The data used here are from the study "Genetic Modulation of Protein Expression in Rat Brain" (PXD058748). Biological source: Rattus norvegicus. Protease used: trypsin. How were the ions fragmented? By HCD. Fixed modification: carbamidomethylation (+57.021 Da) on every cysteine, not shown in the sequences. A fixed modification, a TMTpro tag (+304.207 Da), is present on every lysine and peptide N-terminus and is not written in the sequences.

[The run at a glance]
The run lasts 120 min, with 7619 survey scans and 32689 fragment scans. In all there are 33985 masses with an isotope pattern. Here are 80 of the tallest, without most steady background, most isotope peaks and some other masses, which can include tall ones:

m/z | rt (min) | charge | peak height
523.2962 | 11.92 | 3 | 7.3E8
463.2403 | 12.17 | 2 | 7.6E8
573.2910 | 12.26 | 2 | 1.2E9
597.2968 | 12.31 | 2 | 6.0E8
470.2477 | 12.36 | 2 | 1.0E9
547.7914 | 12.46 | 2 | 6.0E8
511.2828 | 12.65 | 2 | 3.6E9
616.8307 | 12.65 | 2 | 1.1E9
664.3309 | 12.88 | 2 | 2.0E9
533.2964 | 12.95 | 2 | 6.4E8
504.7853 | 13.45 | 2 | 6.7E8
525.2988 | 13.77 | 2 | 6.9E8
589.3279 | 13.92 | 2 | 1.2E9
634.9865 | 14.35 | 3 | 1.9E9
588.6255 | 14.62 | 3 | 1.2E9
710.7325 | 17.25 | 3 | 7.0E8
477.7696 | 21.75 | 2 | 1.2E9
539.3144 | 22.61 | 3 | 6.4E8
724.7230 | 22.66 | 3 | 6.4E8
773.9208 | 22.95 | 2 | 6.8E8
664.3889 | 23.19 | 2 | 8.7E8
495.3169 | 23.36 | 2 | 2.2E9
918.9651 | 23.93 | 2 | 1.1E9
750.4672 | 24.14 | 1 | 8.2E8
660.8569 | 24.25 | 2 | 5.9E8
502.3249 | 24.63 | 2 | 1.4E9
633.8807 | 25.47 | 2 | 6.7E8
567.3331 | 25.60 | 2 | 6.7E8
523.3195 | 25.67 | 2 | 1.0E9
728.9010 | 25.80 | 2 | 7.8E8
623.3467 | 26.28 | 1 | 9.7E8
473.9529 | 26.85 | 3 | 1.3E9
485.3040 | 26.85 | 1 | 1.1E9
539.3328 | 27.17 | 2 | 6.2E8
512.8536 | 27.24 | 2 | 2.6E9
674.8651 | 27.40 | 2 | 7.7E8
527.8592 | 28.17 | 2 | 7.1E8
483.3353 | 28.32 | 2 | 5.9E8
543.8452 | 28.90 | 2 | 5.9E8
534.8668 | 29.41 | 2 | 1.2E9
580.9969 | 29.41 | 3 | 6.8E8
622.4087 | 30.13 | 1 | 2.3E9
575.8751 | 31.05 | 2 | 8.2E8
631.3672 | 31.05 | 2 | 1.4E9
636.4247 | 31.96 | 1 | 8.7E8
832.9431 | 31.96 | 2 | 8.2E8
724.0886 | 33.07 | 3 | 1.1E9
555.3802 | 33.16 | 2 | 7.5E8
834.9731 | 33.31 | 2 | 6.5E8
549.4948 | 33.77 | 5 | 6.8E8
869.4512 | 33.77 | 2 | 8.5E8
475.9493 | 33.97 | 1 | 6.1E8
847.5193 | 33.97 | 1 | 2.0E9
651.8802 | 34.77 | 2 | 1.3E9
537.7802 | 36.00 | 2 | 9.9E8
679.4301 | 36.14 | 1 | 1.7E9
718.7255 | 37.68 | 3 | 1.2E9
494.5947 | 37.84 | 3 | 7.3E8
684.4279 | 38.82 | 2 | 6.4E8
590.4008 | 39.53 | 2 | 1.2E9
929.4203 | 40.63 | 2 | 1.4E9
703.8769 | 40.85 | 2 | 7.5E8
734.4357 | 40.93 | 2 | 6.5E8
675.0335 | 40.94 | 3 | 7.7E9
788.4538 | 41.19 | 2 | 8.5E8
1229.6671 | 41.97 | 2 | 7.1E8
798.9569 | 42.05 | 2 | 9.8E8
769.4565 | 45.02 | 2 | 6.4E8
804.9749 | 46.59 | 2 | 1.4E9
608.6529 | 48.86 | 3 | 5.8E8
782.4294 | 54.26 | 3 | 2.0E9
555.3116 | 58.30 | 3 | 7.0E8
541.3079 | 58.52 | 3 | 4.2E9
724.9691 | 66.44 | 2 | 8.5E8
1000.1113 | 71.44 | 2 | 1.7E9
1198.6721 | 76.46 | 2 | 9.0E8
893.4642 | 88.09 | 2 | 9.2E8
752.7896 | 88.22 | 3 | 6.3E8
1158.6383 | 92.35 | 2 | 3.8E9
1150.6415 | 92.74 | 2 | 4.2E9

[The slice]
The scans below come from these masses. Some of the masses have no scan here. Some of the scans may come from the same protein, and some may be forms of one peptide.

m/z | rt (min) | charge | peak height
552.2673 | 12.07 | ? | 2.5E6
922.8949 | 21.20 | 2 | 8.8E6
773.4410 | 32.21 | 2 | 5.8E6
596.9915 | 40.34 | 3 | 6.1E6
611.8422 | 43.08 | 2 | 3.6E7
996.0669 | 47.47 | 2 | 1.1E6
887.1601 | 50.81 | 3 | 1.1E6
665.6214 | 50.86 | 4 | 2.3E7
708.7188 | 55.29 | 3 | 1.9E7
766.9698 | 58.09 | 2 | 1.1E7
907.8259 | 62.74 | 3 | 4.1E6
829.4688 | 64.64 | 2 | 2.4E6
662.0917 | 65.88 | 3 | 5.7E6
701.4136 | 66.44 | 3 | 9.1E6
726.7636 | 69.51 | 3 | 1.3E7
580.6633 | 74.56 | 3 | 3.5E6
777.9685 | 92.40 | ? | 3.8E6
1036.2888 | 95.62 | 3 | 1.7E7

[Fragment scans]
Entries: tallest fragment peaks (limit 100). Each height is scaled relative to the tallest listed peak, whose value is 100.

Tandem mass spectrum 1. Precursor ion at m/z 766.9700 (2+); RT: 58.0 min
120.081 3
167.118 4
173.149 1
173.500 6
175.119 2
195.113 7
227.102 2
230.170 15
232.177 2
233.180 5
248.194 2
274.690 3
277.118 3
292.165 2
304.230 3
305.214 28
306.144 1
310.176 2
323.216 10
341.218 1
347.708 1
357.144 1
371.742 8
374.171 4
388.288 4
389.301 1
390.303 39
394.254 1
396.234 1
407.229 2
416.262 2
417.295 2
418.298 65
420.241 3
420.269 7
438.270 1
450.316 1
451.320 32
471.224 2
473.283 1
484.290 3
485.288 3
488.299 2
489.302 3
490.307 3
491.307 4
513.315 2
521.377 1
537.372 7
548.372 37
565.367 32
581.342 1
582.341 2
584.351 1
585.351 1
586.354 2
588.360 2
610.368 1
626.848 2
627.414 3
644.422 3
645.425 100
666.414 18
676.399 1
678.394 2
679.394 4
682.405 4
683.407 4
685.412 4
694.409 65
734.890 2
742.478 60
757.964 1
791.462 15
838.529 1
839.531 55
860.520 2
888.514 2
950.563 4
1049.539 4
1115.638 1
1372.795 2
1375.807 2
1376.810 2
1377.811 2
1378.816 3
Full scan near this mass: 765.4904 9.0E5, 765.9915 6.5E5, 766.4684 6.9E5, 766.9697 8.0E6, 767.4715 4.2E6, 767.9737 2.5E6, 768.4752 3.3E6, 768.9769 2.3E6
Annotated peaks: 451.320 y1, 548.372 y2, 645.425 y3, 742.478 y4, 371.742 y4++, 839.531 y5, 420.269 y5++, 1115.638 y7, 418.298 b1, 565.367 b2, 694.409 b3, 791.462 b4, 888.514 b5, 627.414 y3-H2O, 950.563 y6-H2O, 676.399 b3-H2O, 390.303 a1, 537.372 a2, 666.414 a3, 860.520 a5, 757.964 prec-H2O++, 167.118 internal PP-CO, 195.113 internal PP, 227.102 internal EP, 277.118 internal FE, 292.165 internal PPP, 374.171 internal FEP, 471.224 internal FEPP, 120.081 immonium F, 305.214 whole tag
Call: IFEPPPPK
Assignment confidence: high, 99%

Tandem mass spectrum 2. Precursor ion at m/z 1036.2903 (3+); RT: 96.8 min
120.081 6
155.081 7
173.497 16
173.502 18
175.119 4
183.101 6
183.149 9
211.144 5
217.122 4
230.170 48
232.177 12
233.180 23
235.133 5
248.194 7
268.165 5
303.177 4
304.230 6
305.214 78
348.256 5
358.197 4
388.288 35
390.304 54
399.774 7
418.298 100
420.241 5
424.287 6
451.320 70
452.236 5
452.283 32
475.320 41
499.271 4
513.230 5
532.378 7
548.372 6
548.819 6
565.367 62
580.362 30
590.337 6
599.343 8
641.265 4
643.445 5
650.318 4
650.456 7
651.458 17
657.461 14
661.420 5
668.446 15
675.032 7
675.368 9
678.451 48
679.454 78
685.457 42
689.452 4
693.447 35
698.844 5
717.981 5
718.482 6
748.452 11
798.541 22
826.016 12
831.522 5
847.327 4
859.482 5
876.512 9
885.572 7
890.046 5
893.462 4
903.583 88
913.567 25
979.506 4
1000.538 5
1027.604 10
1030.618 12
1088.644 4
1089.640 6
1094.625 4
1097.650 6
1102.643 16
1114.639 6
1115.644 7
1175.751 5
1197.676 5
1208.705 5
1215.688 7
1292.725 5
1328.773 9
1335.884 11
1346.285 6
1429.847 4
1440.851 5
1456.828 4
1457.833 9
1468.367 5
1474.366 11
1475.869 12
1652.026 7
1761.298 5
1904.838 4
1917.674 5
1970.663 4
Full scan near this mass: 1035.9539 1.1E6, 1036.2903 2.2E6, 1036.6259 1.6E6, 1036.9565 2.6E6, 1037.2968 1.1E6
Annotated peaks: 451.320 y1, 580.362 y2, 693.447 y3, 903.583 y5, 1335.884 y6, 668.446 y6++, 717.981 y7++, 826.016 y9++, 890.046 y10++, 1097.650 y14++, 418.298 b1, 475.320 b2, 685.457 b4, 798.541 b5, 913.567 b6, 1027.604 b7, 1114.639 b8, 1215.688 b9, 1328.773 b10, 1456.828 b11, 1102.643 b15++, 885.572 y5-H2O, 1088.644 y14-H2O++, 1197.676 b9-H2O, 390.304 a1, 657.461 a4, 1030.618 prec-NH3+++, 155.081 internal GP, 183.149 internal PI-CO, 211.144 internal PI, 268.165 internal GPI, 532.378 internal VK, 643.445 internal KPI, 661.420 internal EVK, 748.452 internal SEVK, 305.214 whole tag, 718.482 y7++ 13C, 1115.644 b8 13C
Call: IGPILDNSTLQSEVKPILEK
Assignment confidence: high, 99%

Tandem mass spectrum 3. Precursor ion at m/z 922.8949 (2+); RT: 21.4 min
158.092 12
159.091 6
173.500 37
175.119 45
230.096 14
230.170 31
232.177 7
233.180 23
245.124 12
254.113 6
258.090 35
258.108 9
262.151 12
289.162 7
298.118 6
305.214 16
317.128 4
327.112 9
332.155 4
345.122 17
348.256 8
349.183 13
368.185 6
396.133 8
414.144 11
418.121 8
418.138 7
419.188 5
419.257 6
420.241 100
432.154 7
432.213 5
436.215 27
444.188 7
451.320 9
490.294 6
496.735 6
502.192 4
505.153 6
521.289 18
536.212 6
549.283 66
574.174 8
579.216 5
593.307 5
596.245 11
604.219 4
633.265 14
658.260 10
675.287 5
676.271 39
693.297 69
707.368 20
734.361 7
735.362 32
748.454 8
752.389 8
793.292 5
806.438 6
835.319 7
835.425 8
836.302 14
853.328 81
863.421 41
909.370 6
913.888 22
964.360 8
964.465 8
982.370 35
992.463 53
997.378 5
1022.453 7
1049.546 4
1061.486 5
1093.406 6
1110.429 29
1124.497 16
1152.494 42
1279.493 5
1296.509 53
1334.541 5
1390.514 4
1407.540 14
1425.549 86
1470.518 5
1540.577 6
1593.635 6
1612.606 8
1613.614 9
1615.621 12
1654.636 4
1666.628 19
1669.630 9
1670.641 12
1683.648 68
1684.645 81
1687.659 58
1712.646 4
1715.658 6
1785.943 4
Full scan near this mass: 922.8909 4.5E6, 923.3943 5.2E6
Annotated peaks: 175.119 y1, 262.151 y2, 349.183 y3, 436.215 y4, 596.245 y5, 693.297 y6, 853.328 y7, 982.370 y8, 1110.429 y9, 1296.509 y10, 1425.549 y11, 420.241 b1, 549.283 b2, 735.362 b3, 863.421 b4, 992.463 b5, 1152.494 b6, 158.092 y1-NH3, 245.124 y2-NH3, 332.155 y3-NH3, 419.188 y4-NH3, 579.216 y5-NH3, 675.287 y6-H2O, 676.271 y6-NH3, 835.319 y7-H2O, 836.302 y7-NH3, 964.360 y8-H2O, 1093.406 y9-NH3, 1279.493 y10-NH3, 1407.540 y11-H2O, 521.289 a2, 707.368 a3, 835.425 a4, 964.465 a5, 1124.497 a6, 913.888 prec-H2O++, 230.096 internal CP-CO, 258.090 internal CP, 258.108 internal QE, 327.112 internal PCS-H2O, 345.122 internal PCS, 418.121 internal CPC, 418.138 internal QEC, 432.154 internal PCSS, 444.188 internal EWQ, 505.153 internal CPCS, 604.219 internal WQEC, 159.091 immonium W, 305.214 whole tag
Call: DEWQECPCSSSR
Assignment confidence: high, 99%

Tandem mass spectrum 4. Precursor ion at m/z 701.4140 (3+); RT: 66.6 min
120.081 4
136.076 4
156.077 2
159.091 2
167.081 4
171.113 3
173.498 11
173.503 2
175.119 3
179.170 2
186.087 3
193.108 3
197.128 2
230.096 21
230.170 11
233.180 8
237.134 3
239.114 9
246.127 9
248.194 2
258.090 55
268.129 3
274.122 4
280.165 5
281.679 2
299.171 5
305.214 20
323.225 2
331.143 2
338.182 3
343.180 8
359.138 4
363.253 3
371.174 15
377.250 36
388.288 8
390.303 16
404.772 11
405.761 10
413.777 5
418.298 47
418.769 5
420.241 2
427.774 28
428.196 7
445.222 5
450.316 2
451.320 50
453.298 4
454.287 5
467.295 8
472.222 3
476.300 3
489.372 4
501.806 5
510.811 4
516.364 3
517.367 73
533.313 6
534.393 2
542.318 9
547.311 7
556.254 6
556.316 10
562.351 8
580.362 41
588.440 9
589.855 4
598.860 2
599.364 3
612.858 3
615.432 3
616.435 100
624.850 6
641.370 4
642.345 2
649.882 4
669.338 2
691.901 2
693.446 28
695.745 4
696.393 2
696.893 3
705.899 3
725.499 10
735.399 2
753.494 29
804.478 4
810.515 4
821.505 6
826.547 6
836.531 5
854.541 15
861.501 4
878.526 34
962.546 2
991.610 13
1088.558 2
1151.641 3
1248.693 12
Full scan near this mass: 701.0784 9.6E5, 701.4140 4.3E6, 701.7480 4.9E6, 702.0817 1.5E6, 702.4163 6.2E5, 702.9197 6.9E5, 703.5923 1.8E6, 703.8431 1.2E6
Annotated peaks: 451.320 y1, 580.362 y2, 693.446 y3, 821.505 y4, 878.526 y5, 991.610 y6, 1151.641 y7, 1248.693 y8, 624.850 y8++, 418.298 b1, 517.367 b2, 616.435 b3, 753.494 b4, 377.250 b4++, 854.541 b5, 427.774 b5++, 476.300 b6++, 556.316 b7++, 612.858 b8++, 641.370 b9++, 562.351 y2-H2O, 281.679 y2-H2O++, 804.478 y4-NH3, 861.501 y5-NH3, 836.531 b5-H2O, 418.769 b5-H2O++, 467.295 b6-H2O++, 547.311 b7-H2O++, 696.393 b10-H2O++, 390.303 a1, 489.372 a2, 588.440 a3, 725.499 a4, 826.547 a5, 695.745 prec-NH3+++, 171.113 internal IG, 186.087 internal GQ, 230.096 internal PC-CO, 237.134 internal VH, 239.114 internal HT, 246.127 internal CI-CO, 258.090 internal PC, 274.122 internal CI, 299.171 internal IGQ, 331.143 internal CIG, 338.182 internal VHT, 359.138 internal TPC, 371.174 internal PCI, 428.196 internal PCIG, 472.222 internal TPCI, 556.254 internal PCIGQ, 669.338 internal PCIGQL, 305.214 whole tag, 696.893 b10-H2O++ 13C
Call: IVVHTPCIGQLEK
Assignment confidence: high, 99%

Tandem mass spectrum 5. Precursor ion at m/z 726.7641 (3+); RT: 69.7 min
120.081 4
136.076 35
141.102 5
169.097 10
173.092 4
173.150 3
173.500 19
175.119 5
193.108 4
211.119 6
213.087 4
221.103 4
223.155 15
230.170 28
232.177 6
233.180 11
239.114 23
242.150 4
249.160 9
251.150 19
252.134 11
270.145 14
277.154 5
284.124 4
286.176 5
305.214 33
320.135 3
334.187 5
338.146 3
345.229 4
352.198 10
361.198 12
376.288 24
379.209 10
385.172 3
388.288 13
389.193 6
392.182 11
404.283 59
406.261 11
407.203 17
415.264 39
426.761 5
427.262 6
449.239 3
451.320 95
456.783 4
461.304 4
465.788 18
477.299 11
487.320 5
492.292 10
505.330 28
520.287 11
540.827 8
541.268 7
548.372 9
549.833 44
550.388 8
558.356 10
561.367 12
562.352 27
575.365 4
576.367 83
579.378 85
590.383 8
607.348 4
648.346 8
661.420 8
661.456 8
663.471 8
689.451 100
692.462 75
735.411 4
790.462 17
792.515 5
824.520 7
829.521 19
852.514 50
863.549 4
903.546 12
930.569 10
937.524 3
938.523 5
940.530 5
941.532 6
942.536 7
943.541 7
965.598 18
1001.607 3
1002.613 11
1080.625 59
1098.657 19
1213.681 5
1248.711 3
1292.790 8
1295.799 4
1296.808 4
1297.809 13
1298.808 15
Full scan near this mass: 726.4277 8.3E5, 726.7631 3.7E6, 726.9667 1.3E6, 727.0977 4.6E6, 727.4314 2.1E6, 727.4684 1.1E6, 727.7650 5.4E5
Annotated peaks: 451.320 y1, 579.378 y2, 692.462 y3, 829.521 y4, 415.264 y4++, 930.569 y5, 465.788 y5++, 1001.607 y6, 1098.657 y7, 549.833 y7++, 1213.681 y8, 607.348 y8++, 404.283 b1, 505.330 b2, 576.367 b3, 689.451 b4, 852.514 b5, 965.598 b6, 1080.625 b7, 1248.711 b9, 561.367 y2-H2O, 562.352 y2-NH3, 456.783 y5-H2O++, 540.827 y7-H2O++, 487.320 b2-H2O, 558.356 b3-H2O, 376.288 a1, 548.372 a3, 661.456 a4, 824.520 a5, 141.102 internal PA-CO, 169.097 internal PA, 173.092 internal TA, 211.119 internal TH-CO, 213.087 internal DP, 221.103 internal TH-H2O, 223.155 internal HL-CO, 239.114 internal TH, 242.150 internal LQ, 249.160 internal IY-CO, 251.150 internal HL, 252.134 internal PAT-H2O, 270.145 internal PAT, 277.154 internal IY, 284.124 internal DPA, 286.176 internal TAI, 334.187 internal THL-H2O, 352.198 internal THL, 379.209 internal HLQ, 385.172 internal DPAT, 392.182 internal YID, 407.203 internal PATH, 449.239 internal TAIY, 520.287 internal PATHL, 648.346 internal PATHLQ, 136.076 immonium Y, 305.214 whole tag
Call: VTAIYIDPATHLQK
Assignment confidence: high, 99%

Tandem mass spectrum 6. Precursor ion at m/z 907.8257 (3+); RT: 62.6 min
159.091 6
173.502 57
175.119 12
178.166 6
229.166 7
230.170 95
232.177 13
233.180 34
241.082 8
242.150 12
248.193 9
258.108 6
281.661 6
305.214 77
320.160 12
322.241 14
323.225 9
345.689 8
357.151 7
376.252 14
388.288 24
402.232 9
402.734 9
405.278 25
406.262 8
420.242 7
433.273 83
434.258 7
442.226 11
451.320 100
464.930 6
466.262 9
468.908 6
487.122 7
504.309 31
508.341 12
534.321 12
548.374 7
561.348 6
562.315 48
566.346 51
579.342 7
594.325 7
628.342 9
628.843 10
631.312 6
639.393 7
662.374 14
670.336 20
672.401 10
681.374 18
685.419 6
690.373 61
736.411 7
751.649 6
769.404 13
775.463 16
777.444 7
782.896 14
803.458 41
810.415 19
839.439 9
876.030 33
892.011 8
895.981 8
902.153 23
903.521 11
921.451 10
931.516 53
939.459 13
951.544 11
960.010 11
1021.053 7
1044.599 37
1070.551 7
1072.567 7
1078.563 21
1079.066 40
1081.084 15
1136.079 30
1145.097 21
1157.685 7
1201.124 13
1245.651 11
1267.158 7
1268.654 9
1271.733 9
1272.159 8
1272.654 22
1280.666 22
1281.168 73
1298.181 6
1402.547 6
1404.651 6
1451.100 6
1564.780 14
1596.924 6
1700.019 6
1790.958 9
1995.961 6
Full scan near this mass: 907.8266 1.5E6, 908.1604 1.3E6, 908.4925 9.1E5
Annotated peaks: 451.320 y1, 566.346 y2, 681.374 y3, 810.415 y4, 939.459 y5, 1564.780 y10, 782.896 y10++, 839.439 y11++, 1790.958 y12, 895.981 y12++, 960.010 y13++, 1145.097 y16++, 433.273 b1, 562.315 b2, 690.373 b3, 803.458 b4, 931.516 b5, 1044.599 b6, 1157.685 b7, 1271.733 b8, 892.011 b12++, 1021.053 b14++, 1078.563 b15++, 1136.079 b16++, 921.451 y5-H2O, 405.278 a1, 534.321 a2, 662.374 a3, 775.463 a4, 903.521 a5, 902.153 prec-NH3+++, 242.150 internal QL, 258.108 internal EQ, 357.151 internal NNQ, 305.214 whole tag, 1079.066 b15++ 13C
Call: QEQLQLINNQLREEDDK
Assignment confidence: high, 99%

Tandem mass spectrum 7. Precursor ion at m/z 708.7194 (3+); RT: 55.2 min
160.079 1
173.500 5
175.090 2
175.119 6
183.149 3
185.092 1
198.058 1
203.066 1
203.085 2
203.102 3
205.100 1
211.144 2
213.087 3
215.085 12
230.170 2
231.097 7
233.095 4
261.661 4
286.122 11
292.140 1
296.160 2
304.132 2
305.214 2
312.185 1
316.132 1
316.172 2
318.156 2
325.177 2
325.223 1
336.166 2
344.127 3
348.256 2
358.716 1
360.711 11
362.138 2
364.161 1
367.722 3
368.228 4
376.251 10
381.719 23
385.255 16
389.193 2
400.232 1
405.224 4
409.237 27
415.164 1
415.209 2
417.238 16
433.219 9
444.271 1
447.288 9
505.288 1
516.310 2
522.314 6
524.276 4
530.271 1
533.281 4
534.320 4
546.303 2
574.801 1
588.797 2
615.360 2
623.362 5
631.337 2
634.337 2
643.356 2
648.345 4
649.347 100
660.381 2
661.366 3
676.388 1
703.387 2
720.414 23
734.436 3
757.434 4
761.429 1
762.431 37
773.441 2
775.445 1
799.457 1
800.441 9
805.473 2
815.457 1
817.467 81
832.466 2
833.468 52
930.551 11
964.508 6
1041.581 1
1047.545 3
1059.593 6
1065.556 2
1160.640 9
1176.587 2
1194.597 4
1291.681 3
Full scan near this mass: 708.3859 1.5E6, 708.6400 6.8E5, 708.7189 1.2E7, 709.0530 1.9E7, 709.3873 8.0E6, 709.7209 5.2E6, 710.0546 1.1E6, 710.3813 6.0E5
Annotated peaks: 175.119 y1, 385.255 y3, 522.314 y4, 261.661 y4++, 623.362 y5, 312.185 y5++, 720.414 y6, 360.711 y6++, 817.467 y7, 409.237 y7++, 930.551 y8, 1059.593 y9, 1160.640 y10, 1291.681 y11, 376.251 b1, 447.288 b2, 534.320 b3, 649.347 b4, 762.431 b5, 833.468 b6, 964.508 b7, 1065.556 b8, 1194.597 b9, 368.228 y3-NH3, 505.288 y4-NH3, 703.387 y6-NH3, 799.457 y7-H2O, 800.441 y7-NH3, 400.232 y7-H2O++, 1041.581 y9-H2O, 516.310 b3-H2O, 631.337 b4-H2O, 815.457 b6-H2O, 1047.545 b8-H2O, 1176.587 b9-H2O, 348.256 a1, 734.436 a5, 805.473 a6, 175.090 internal AM-CO, 183.149 internal LP-CO, 203.066 internal SD, 203.085 internal AM, 203.102 internal TE-CO, 205.100 internal MT-CO, 211.144 internal LP, 213.087 internal TE-H2O, 215.085 internal MT-H2O, 231.097 internal TE, 233.095 internal MT, 286.122 internal AMT-H2O, 296.160 internal PPT, 304.132 internal AMT, 318.156 internal PTH-H2O, 336.166 internal PTH, 344.127 internal MTE-H2O, 362.138 internal MTE, 433.219 internal PPTH, 530.271 internal PPTHP, 546.303 internal PTHPI, 643.356 internal PPTHPI, 305.214 whole tag
Call: AASDIAMTELPPTHPIR
Assignment confidence: high, 99%

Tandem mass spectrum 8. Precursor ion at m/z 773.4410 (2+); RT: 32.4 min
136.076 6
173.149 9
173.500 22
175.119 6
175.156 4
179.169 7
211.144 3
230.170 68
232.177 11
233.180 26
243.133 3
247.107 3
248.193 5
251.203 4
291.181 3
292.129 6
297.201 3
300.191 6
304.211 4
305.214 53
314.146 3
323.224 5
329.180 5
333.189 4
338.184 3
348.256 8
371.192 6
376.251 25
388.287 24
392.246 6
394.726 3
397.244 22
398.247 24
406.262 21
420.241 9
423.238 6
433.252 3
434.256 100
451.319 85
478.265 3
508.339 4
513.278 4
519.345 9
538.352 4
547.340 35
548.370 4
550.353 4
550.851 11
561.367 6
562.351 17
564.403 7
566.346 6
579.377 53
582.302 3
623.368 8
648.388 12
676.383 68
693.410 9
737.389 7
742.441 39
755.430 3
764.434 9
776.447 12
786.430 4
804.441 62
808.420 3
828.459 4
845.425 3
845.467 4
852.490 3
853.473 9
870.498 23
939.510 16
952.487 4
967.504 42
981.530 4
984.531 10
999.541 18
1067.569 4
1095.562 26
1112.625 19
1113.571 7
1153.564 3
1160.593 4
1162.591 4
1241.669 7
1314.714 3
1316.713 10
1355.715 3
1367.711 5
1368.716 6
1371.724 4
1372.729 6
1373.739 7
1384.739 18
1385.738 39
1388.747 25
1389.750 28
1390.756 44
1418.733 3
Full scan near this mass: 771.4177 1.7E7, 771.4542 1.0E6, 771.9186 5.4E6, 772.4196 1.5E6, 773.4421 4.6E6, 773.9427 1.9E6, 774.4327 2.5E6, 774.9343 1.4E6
Annotated peaks: 451.319 y1, 579.377 y2, 742.441 y3, 870.498 y4, 999.541 y5, 1112.625 y6, 434.256 b1, 547.340 b2, 676.383 b3, 804.441 b4, 967.504 b5, 1095.562 b6, 561.367 y2-H2O, 562.351 y2-NH3, 852.490 y4-H2O, 853.473 y4-NH3, 981.530 y5-H2O, 786.430 b4-H2O, 406.262 a1, 519.345 a2, 648.388 a3, 776.447 a4, 939.510 a5, 1067.569 a6, 764.434 prec-H2O++, 243.133 internal LE, 292.129 internal QY, 371.192 internal LEQ, 136.076 immonium Y, 305.214 whole tag
Call: ELEQYQK
Assignment confidence: high, 99%

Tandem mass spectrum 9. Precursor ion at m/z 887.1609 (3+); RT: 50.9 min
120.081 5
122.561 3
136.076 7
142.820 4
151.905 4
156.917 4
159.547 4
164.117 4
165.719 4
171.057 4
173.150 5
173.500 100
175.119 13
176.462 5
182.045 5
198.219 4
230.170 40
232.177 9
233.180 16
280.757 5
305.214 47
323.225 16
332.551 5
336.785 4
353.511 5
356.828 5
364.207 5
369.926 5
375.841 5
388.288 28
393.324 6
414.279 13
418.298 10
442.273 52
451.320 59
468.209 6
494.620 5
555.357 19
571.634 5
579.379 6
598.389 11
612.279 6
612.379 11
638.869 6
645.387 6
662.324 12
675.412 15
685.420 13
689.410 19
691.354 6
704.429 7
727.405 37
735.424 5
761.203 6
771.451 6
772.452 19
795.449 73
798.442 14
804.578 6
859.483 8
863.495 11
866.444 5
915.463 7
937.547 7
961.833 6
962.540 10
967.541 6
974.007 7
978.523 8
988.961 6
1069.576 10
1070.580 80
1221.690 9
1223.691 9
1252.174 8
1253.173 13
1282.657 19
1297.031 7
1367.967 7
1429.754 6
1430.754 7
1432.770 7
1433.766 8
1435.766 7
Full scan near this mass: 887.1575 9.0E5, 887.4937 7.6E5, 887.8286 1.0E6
Annotated peaks: 451.320 y1, 598.389 y2, 685.420 y3, 772.452 y4, 859.483 y5, 1070.580 y7, 1282.657 y9, 442.273 b1, 555.357 b2, 612.379 b3, 727.405 b4, 364.207 b4++, 798.442 b5, 689.410 b7++, 795.449 b9++, 414.279 a1, 645.387 internal KPD, 120.081 immonium F, 305.214 whole tag
Call: HLGDAFKPDPNSSSFK
Assignment confidence: high, 99%

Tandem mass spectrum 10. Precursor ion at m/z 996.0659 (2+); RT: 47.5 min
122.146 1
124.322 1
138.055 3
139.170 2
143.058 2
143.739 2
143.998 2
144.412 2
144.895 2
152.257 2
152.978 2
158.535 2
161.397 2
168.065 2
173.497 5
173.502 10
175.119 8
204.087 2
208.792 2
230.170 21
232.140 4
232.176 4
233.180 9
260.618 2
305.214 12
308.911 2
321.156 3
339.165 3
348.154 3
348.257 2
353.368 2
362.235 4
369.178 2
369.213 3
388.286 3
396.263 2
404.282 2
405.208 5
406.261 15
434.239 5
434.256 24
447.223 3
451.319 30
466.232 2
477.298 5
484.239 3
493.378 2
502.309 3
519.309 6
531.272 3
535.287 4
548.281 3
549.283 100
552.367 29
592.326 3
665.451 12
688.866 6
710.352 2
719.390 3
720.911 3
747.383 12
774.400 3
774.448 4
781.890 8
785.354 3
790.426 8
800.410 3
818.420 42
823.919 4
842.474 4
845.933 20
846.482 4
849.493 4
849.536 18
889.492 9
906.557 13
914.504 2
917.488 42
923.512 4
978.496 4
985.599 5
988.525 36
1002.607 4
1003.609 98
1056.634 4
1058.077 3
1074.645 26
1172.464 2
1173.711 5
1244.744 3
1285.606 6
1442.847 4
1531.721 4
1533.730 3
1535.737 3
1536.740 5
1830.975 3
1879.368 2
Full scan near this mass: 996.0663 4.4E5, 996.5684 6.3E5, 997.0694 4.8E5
Annotated peaks: 451.319 y1, 552.367 y2, 665.451 y3, 849.536 y5, 906.557 y6, 1003.609 y7, 502.309 y7++, 1074.645 y8, 1173.711 y9, 1244.744 y10, 1442.847 y12, 434.256 b1, 549.283 b2, 747.383 b4, 818.420 b5, 917.488 b6, 988.525 b7, 985.599 y7-H2O, 1056.634 y8-H2O, 531.272 b2-H2O, 800.410 b5-H2O, 406.261 a1, 719.390 a4, 790.426 a5, 889.492 a6, 339.165 internal PGPS, 369.213 internal PTAV, 305.214 whole tag
Call: EDPTAVAPGPSLTK
Assignment confidence: high, 99%

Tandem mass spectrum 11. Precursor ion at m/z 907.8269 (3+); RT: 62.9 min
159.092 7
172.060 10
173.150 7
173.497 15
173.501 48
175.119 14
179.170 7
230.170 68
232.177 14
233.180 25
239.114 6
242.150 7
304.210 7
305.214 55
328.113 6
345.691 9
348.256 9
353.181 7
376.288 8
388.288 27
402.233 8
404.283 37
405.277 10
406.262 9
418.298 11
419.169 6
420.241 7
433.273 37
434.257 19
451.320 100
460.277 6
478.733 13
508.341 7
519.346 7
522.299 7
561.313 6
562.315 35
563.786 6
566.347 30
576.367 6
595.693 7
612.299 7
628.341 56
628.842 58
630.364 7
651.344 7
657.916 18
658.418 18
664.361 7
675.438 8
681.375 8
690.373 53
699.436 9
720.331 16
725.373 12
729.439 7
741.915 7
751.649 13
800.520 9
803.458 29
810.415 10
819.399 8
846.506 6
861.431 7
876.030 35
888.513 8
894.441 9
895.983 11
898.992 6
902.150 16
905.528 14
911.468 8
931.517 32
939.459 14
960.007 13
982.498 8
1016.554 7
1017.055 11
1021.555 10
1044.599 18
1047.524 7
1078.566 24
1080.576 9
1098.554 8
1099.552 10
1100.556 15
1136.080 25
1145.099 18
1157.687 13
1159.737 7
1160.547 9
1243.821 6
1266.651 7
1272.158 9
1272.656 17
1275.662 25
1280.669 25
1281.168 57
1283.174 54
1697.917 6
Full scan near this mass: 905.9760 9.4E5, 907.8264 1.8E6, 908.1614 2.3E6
The same precursor as scan 6 and at about the same time. Recurring here: that scan's y1, y2, y3, y4, y5, y12++, y13++ and y16++.
Annotated peaks: 451.320 y1, 566.347 y2, 681.375 y3, 810.415 y4, 939.459 y5, 895.983 y12++, 960.007 y13++, 1016.554 y14++, 1080.576 y15++, 1145.099 y16++, 433.273 b1, 562.315 b2, 690.373 b3, 803.458 b4, 931.517 b5, 1044.599 b6, 1157.687 b7, 1078.566 b15++, 1136.080 b16++, 405.277 a1, 902.150 prec-NH3+++, 305.214 whole tag, 1017.055 y14++ 13C
Call: QEQLQLINNQLREEDDK
Assignment confidence: high, 99%

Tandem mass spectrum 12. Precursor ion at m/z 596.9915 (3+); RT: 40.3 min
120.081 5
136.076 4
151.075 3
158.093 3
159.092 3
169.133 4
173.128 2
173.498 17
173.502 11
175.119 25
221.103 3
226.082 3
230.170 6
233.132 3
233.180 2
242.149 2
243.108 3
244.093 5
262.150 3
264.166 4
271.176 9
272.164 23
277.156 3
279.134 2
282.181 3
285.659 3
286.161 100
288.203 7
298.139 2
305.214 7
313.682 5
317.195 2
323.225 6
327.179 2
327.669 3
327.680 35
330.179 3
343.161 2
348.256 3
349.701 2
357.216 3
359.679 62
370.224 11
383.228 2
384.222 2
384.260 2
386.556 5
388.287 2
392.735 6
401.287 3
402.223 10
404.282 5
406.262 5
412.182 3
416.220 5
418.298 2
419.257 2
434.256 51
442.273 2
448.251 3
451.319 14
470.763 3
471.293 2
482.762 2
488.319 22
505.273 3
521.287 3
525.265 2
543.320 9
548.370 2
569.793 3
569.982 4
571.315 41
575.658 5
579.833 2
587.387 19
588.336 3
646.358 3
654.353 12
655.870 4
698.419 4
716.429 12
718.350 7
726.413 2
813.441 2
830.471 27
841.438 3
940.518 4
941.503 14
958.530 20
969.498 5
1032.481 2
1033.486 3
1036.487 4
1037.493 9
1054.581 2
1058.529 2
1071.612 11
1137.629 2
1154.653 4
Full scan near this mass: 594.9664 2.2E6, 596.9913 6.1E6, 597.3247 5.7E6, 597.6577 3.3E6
Annotated peaks: 175.119 y1, 288.203 y2, 401.287 y3, 488.319 y4, 587.387 y5, 716.429 y6, 830.471 y7, 958.530 y8, 1071.612 y9, 434.256 b1, 571.315 b2, 286.161 b2++, 718.350 b3, 359.679 b3++, 416.220 b4++, 158.093 y1-NH3, 271.176 y2-NH3, 384.260 y3-NH3, 471.293 y4-NH3, 698.419 y6-H2O, 813.441 y7-NH3, 940.518 y8-H2O, 941.503 y8-NH3, 470.763 y8-H2O++, 1054.581 y9-NH3, 1154.653 y10-CH4SO, 277.156 b2-H2O++, 654.353 b3-CH4SO, 406.262 a1, 543.320 a2, 575.658 prec-CH4SO+++, 226.082 internal NE-H2O, 242.149 internal IQ, 243.108 internal QN, 244.093 internal NE, 343.161 internal NEV, 305.214 whole tag
Call: EHM[Oxidation]IQNEVSILR
Assignment confidence: high, 99%

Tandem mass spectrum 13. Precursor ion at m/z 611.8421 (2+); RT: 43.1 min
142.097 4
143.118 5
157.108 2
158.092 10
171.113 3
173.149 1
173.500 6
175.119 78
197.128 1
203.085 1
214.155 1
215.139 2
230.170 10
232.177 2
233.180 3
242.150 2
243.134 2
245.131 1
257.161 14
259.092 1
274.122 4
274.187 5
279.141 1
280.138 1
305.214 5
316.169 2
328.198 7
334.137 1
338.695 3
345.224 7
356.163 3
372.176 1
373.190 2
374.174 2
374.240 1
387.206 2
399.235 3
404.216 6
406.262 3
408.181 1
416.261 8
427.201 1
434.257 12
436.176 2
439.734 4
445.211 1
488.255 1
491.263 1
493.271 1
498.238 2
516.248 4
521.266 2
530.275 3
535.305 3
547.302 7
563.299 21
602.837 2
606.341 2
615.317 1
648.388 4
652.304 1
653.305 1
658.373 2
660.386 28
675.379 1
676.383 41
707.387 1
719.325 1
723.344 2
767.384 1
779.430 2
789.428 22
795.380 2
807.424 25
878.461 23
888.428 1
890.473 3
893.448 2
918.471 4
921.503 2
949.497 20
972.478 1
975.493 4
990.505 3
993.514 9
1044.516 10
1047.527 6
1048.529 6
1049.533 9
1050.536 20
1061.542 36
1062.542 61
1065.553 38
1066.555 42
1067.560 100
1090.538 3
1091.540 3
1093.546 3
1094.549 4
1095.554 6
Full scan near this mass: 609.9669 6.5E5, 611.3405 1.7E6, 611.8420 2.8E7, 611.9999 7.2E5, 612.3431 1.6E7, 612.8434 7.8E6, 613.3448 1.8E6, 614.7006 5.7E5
Annotated peaks: 175.119 y1, 274.187 y2, 345.224 y3, 416.261 y4, 547.302 y5, 660.386 y6, 789.428 y7, 434.257 b1, 563.299 b2, 676.383 b3, 807.424 b4, 878.461 b5, 949.497 b6, 157.108 y1-H2O, 158.092 y1-NH3, 257.161 y2-NH3, 328.198 y3-NH3, 399.235 y4-NH3, 530.275 y5-NH3, 658.373 b3-H2O, 406.262 a1, 535.305 a2, 648.388 a3, 779.430 a4, 921.503 a6, 602.837 prec-H2O++, 143.118 internal AV-CO, 171.113 internal AV, 203.085 internal MA, 215.139 internal EL-CO, 242.150 internal AAV, 243.134 internal EL, 245.131 internal LM, 274.122 internal MAA, 316.169 internal LMA, 356.163 internal ELM-H2O, 373.190 internal MAAV, 374.174 internal ELM, 387.206 internal LMAA, 445.211 internal ELMA, 305.214 whole tag
Call: EELMAAVR
Assignment confidence: high, 99%

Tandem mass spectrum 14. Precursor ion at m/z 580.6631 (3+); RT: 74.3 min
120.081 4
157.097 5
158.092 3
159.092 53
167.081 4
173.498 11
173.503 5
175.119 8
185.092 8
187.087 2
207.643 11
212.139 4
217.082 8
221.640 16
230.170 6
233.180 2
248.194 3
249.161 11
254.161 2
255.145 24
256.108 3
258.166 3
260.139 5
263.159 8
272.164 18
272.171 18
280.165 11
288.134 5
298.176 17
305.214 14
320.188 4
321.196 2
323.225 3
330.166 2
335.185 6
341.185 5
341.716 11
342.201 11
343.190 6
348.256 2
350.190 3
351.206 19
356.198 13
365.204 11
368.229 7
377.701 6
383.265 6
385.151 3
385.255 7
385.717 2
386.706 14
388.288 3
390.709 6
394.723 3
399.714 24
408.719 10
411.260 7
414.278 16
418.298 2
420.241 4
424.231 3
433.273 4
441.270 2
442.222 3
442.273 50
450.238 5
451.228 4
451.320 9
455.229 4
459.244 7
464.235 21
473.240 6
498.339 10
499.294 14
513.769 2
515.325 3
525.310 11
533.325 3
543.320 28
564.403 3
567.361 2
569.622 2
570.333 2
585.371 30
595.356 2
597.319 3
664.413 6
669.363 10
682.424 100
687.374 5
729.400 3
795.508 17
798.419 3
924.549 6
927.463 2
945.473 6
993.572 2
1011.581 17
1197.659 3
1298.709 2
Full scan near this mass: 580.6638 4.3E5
Annotated peaks: 175.119 y1, 272.171 y2, 385.255 y3, 498.339 y4, 585.371 y5, 682.424 y6, 341.716 y6++, 795.508 y7, 924.549 y8, 1011.581 y9, 1197.659 y10, 1298.709 y11, 442.273 b1, 221.640 b1++, 543.320 b2, 272.164 b2++, 729.400 b3, 365.204 b3++, 408.719 b4++, 945.473 b5, 473.240 b5++, 158.092 y1-NH3, 254.161 y2-H2O, 255.145 y2-NH3, 368.229 y3-NH3, 567.361 y5-H2O, 664.413 y6-H2O, 993.572 y9-H2O, 525.310 b2-H2O, 263.159 b2-H2O++, 356.198 b3-H2O++, 798.419 b4-H2O, 399.714 b4-H2O++, 927.463 b5-H2O, 464.235 b5-H2O++, 669.363 b9-H2O++, 414.278 a1, 515.325 a2, 157.097 internal PS-CO, 167.081 internal PS-H2O, 185.092 internal PS, 217.082 internal SE, 260.139 internal TW-CO, 280.165 internal LPS-H2O, 288.134 internal TW, 298.176 internal LPS, 330.166 internal SEL, 411.260 internal LPSL, 159.092 immonium W, 305.214 whole tag
Call: HTWSELPSLLPR
Assignment confidence: high, 99%

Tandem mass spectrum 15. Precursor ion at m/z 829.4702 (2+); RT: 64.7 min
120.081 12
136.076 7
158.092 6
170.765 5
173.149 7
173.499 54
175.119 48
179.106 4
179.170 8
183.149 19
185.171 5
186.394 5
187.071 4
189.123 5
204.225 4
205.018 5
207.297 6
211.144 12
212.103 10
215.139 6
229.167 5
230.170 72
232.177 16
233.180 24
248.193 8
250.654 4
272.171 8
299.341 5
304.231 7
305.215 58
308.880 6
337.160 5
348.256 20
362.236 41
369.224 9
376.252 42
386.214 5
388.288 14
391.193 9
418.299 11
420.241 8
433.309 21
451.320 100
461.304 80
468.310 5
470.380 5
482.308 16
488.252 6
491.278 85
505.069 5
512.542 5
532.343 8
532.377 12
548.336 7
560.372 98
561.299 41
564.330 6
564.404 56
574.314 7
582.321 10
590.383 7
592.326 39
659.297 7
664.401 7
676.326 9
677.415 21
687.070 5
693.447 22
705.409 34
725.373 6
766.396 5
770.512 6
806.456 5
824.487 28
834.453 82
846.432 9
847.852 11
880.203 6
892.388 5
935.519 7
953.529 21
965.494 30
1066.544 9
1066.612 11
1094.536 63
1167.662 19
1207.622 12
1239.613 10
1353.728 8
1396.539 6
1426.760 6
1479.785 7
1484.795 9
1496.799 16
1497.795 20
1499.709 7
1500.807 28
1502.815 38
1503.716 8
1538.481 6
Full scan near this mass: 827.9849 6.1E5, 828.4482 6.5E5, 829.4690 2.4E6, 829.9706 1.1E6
Annotated peaks: 451.320 y1, 564.404 y2, 693.447 y3, 824.487 y4, 953.529 y5, 1066.612 y6, 1167.662 y7, 376.252 b1, 491.278 b2, 592.326 b3, 705.409 b4, 834.453 b5, 965.494 b6, 1094.536 b7, 1207.622 b8, 433.309 y1-H2O, 935.519 y5-H2O, 574.314 b3-H2O, 348.256 a1, 564.330 a3, 677.415 a4, 806.456 a5, 1066.544 a7, 305.215 whole tag
Call: ADTLEMELK
Assignment confidence: high, 99%

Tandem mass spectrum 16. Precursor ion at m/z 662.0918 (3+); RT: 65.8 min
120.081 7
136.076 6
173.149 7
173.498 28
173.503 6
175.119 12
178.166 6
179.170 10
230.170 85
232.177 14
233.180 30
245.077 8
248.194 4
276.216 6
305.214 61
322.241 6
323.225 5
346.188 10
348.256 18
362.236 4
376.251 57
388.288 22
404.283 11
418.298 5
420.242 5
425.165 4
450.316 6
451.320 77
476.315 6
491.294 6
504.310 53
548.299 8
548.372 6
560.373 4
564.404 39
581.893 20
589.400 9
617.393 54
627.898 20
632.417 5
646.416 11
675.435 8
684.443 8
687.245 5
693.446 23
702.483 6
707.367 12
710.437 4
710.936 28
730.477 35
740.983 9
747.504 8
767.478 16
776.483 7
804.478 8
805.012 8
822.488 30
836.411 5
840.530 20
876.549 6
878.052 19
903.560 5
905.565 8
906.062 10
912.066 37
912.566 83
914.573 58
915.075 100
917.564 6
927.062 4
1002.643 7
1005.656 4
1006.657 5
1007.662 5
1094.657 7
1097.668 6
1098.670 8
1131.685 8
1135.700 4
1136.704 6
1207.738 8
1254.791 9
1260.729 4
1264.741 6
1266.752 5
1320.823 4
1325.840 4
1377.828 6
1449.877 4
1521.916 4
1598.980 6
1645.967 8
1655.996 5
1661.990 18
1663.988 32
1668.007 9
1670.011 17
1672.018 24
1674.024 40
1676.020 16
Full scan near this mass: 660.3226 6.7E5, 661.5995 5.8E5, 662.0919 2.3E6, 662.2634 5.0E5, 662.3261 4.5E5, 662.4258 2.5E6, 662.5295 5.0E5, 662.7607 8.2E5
Annotated peaks: 451.320 y1, 564.404 y2, 693.446 y3, 822.488 y4, 1254.791 y5, 627.898 y5++, 684.443 y6++, 740.983 y7++, 805.012 y8++, 376.251 b1, 504.310 b2, 617.393 b3, 730.477 b4, 581.893 b5++, 646.416 b6++, 710.936 b7++, 767.478 b8++, 675.435 y3-H2O, 804.478 y4-H2O, 348.256 a1, 476.315 a2, 589.400 a3, 702.483 a4, 305.214 whole tag
Call: AQLLKEELK
Assignment confidence: high, 99%

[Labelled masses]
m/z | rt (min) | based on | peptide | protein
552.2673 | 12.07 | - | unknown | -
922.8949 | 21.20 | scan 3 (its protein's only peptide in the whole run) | DEWQECPCSSSR | Kbtbd11 (rests on one peptide)
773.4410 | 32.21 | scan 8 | ELEQYQK | Hmg20a
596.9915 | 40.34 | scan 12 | EHM[Oxidation]IQNEVSILR | Dclk1
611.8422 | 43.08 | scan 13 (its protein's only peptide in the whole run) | EELMAAVR | Psmd6 (rests on one peptide)
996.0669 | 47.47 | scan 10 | EDPTAVAPGPSLTK | Limch1
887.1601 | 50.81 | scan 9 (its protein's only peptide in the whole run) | HLGDAFKPDPNSSSFK | Traf3 (rests on one peptide)
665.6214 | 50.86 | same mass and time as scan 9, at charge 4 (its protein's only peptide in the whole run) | HLGDAFKPDPNSSSFK | Traf3 (rests on one peptide)
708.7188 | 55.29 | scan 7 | AASDIAMTELPPTHPIR | Ywhae
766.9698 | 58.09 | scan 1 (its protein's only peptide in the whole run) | IFEPPPPK | Dhx15 (rests on one peptide)
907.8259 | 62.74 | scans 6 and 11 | QEQLQLINNQLREEDDK | Limch1
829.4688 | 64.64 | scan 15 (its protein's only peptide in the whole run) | ADTLEMELK | Mad1l1 (rests on one peptide)
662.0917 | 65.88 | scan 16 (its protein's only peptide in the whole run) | AQLLKEELK | Ptgds (rests on one peptide)
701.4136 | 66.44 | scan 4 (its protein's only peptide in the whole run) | IVVHTPCIGQLEK | Dgkz (rests on one peptide)
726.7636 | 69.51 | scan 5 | VTAIYIDPATHLQK | Fasn
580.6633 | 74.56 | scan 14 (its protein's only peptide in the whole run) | HTWSELPSLLPR | Entpd3 (rests on one peptide)
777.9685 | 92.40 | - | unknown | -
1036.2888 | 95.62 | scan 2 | IGPILDNSTLQSEVKPILEK | Ppp2r1a

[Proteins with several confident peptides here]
- Scans 6, 10 and 11: 2 peptides of LIM and calponin homology domains 1 (Limch1, A0A8I5XVC5). These scans cover residues 797-813 and 1027-1040 of its 1561 residues.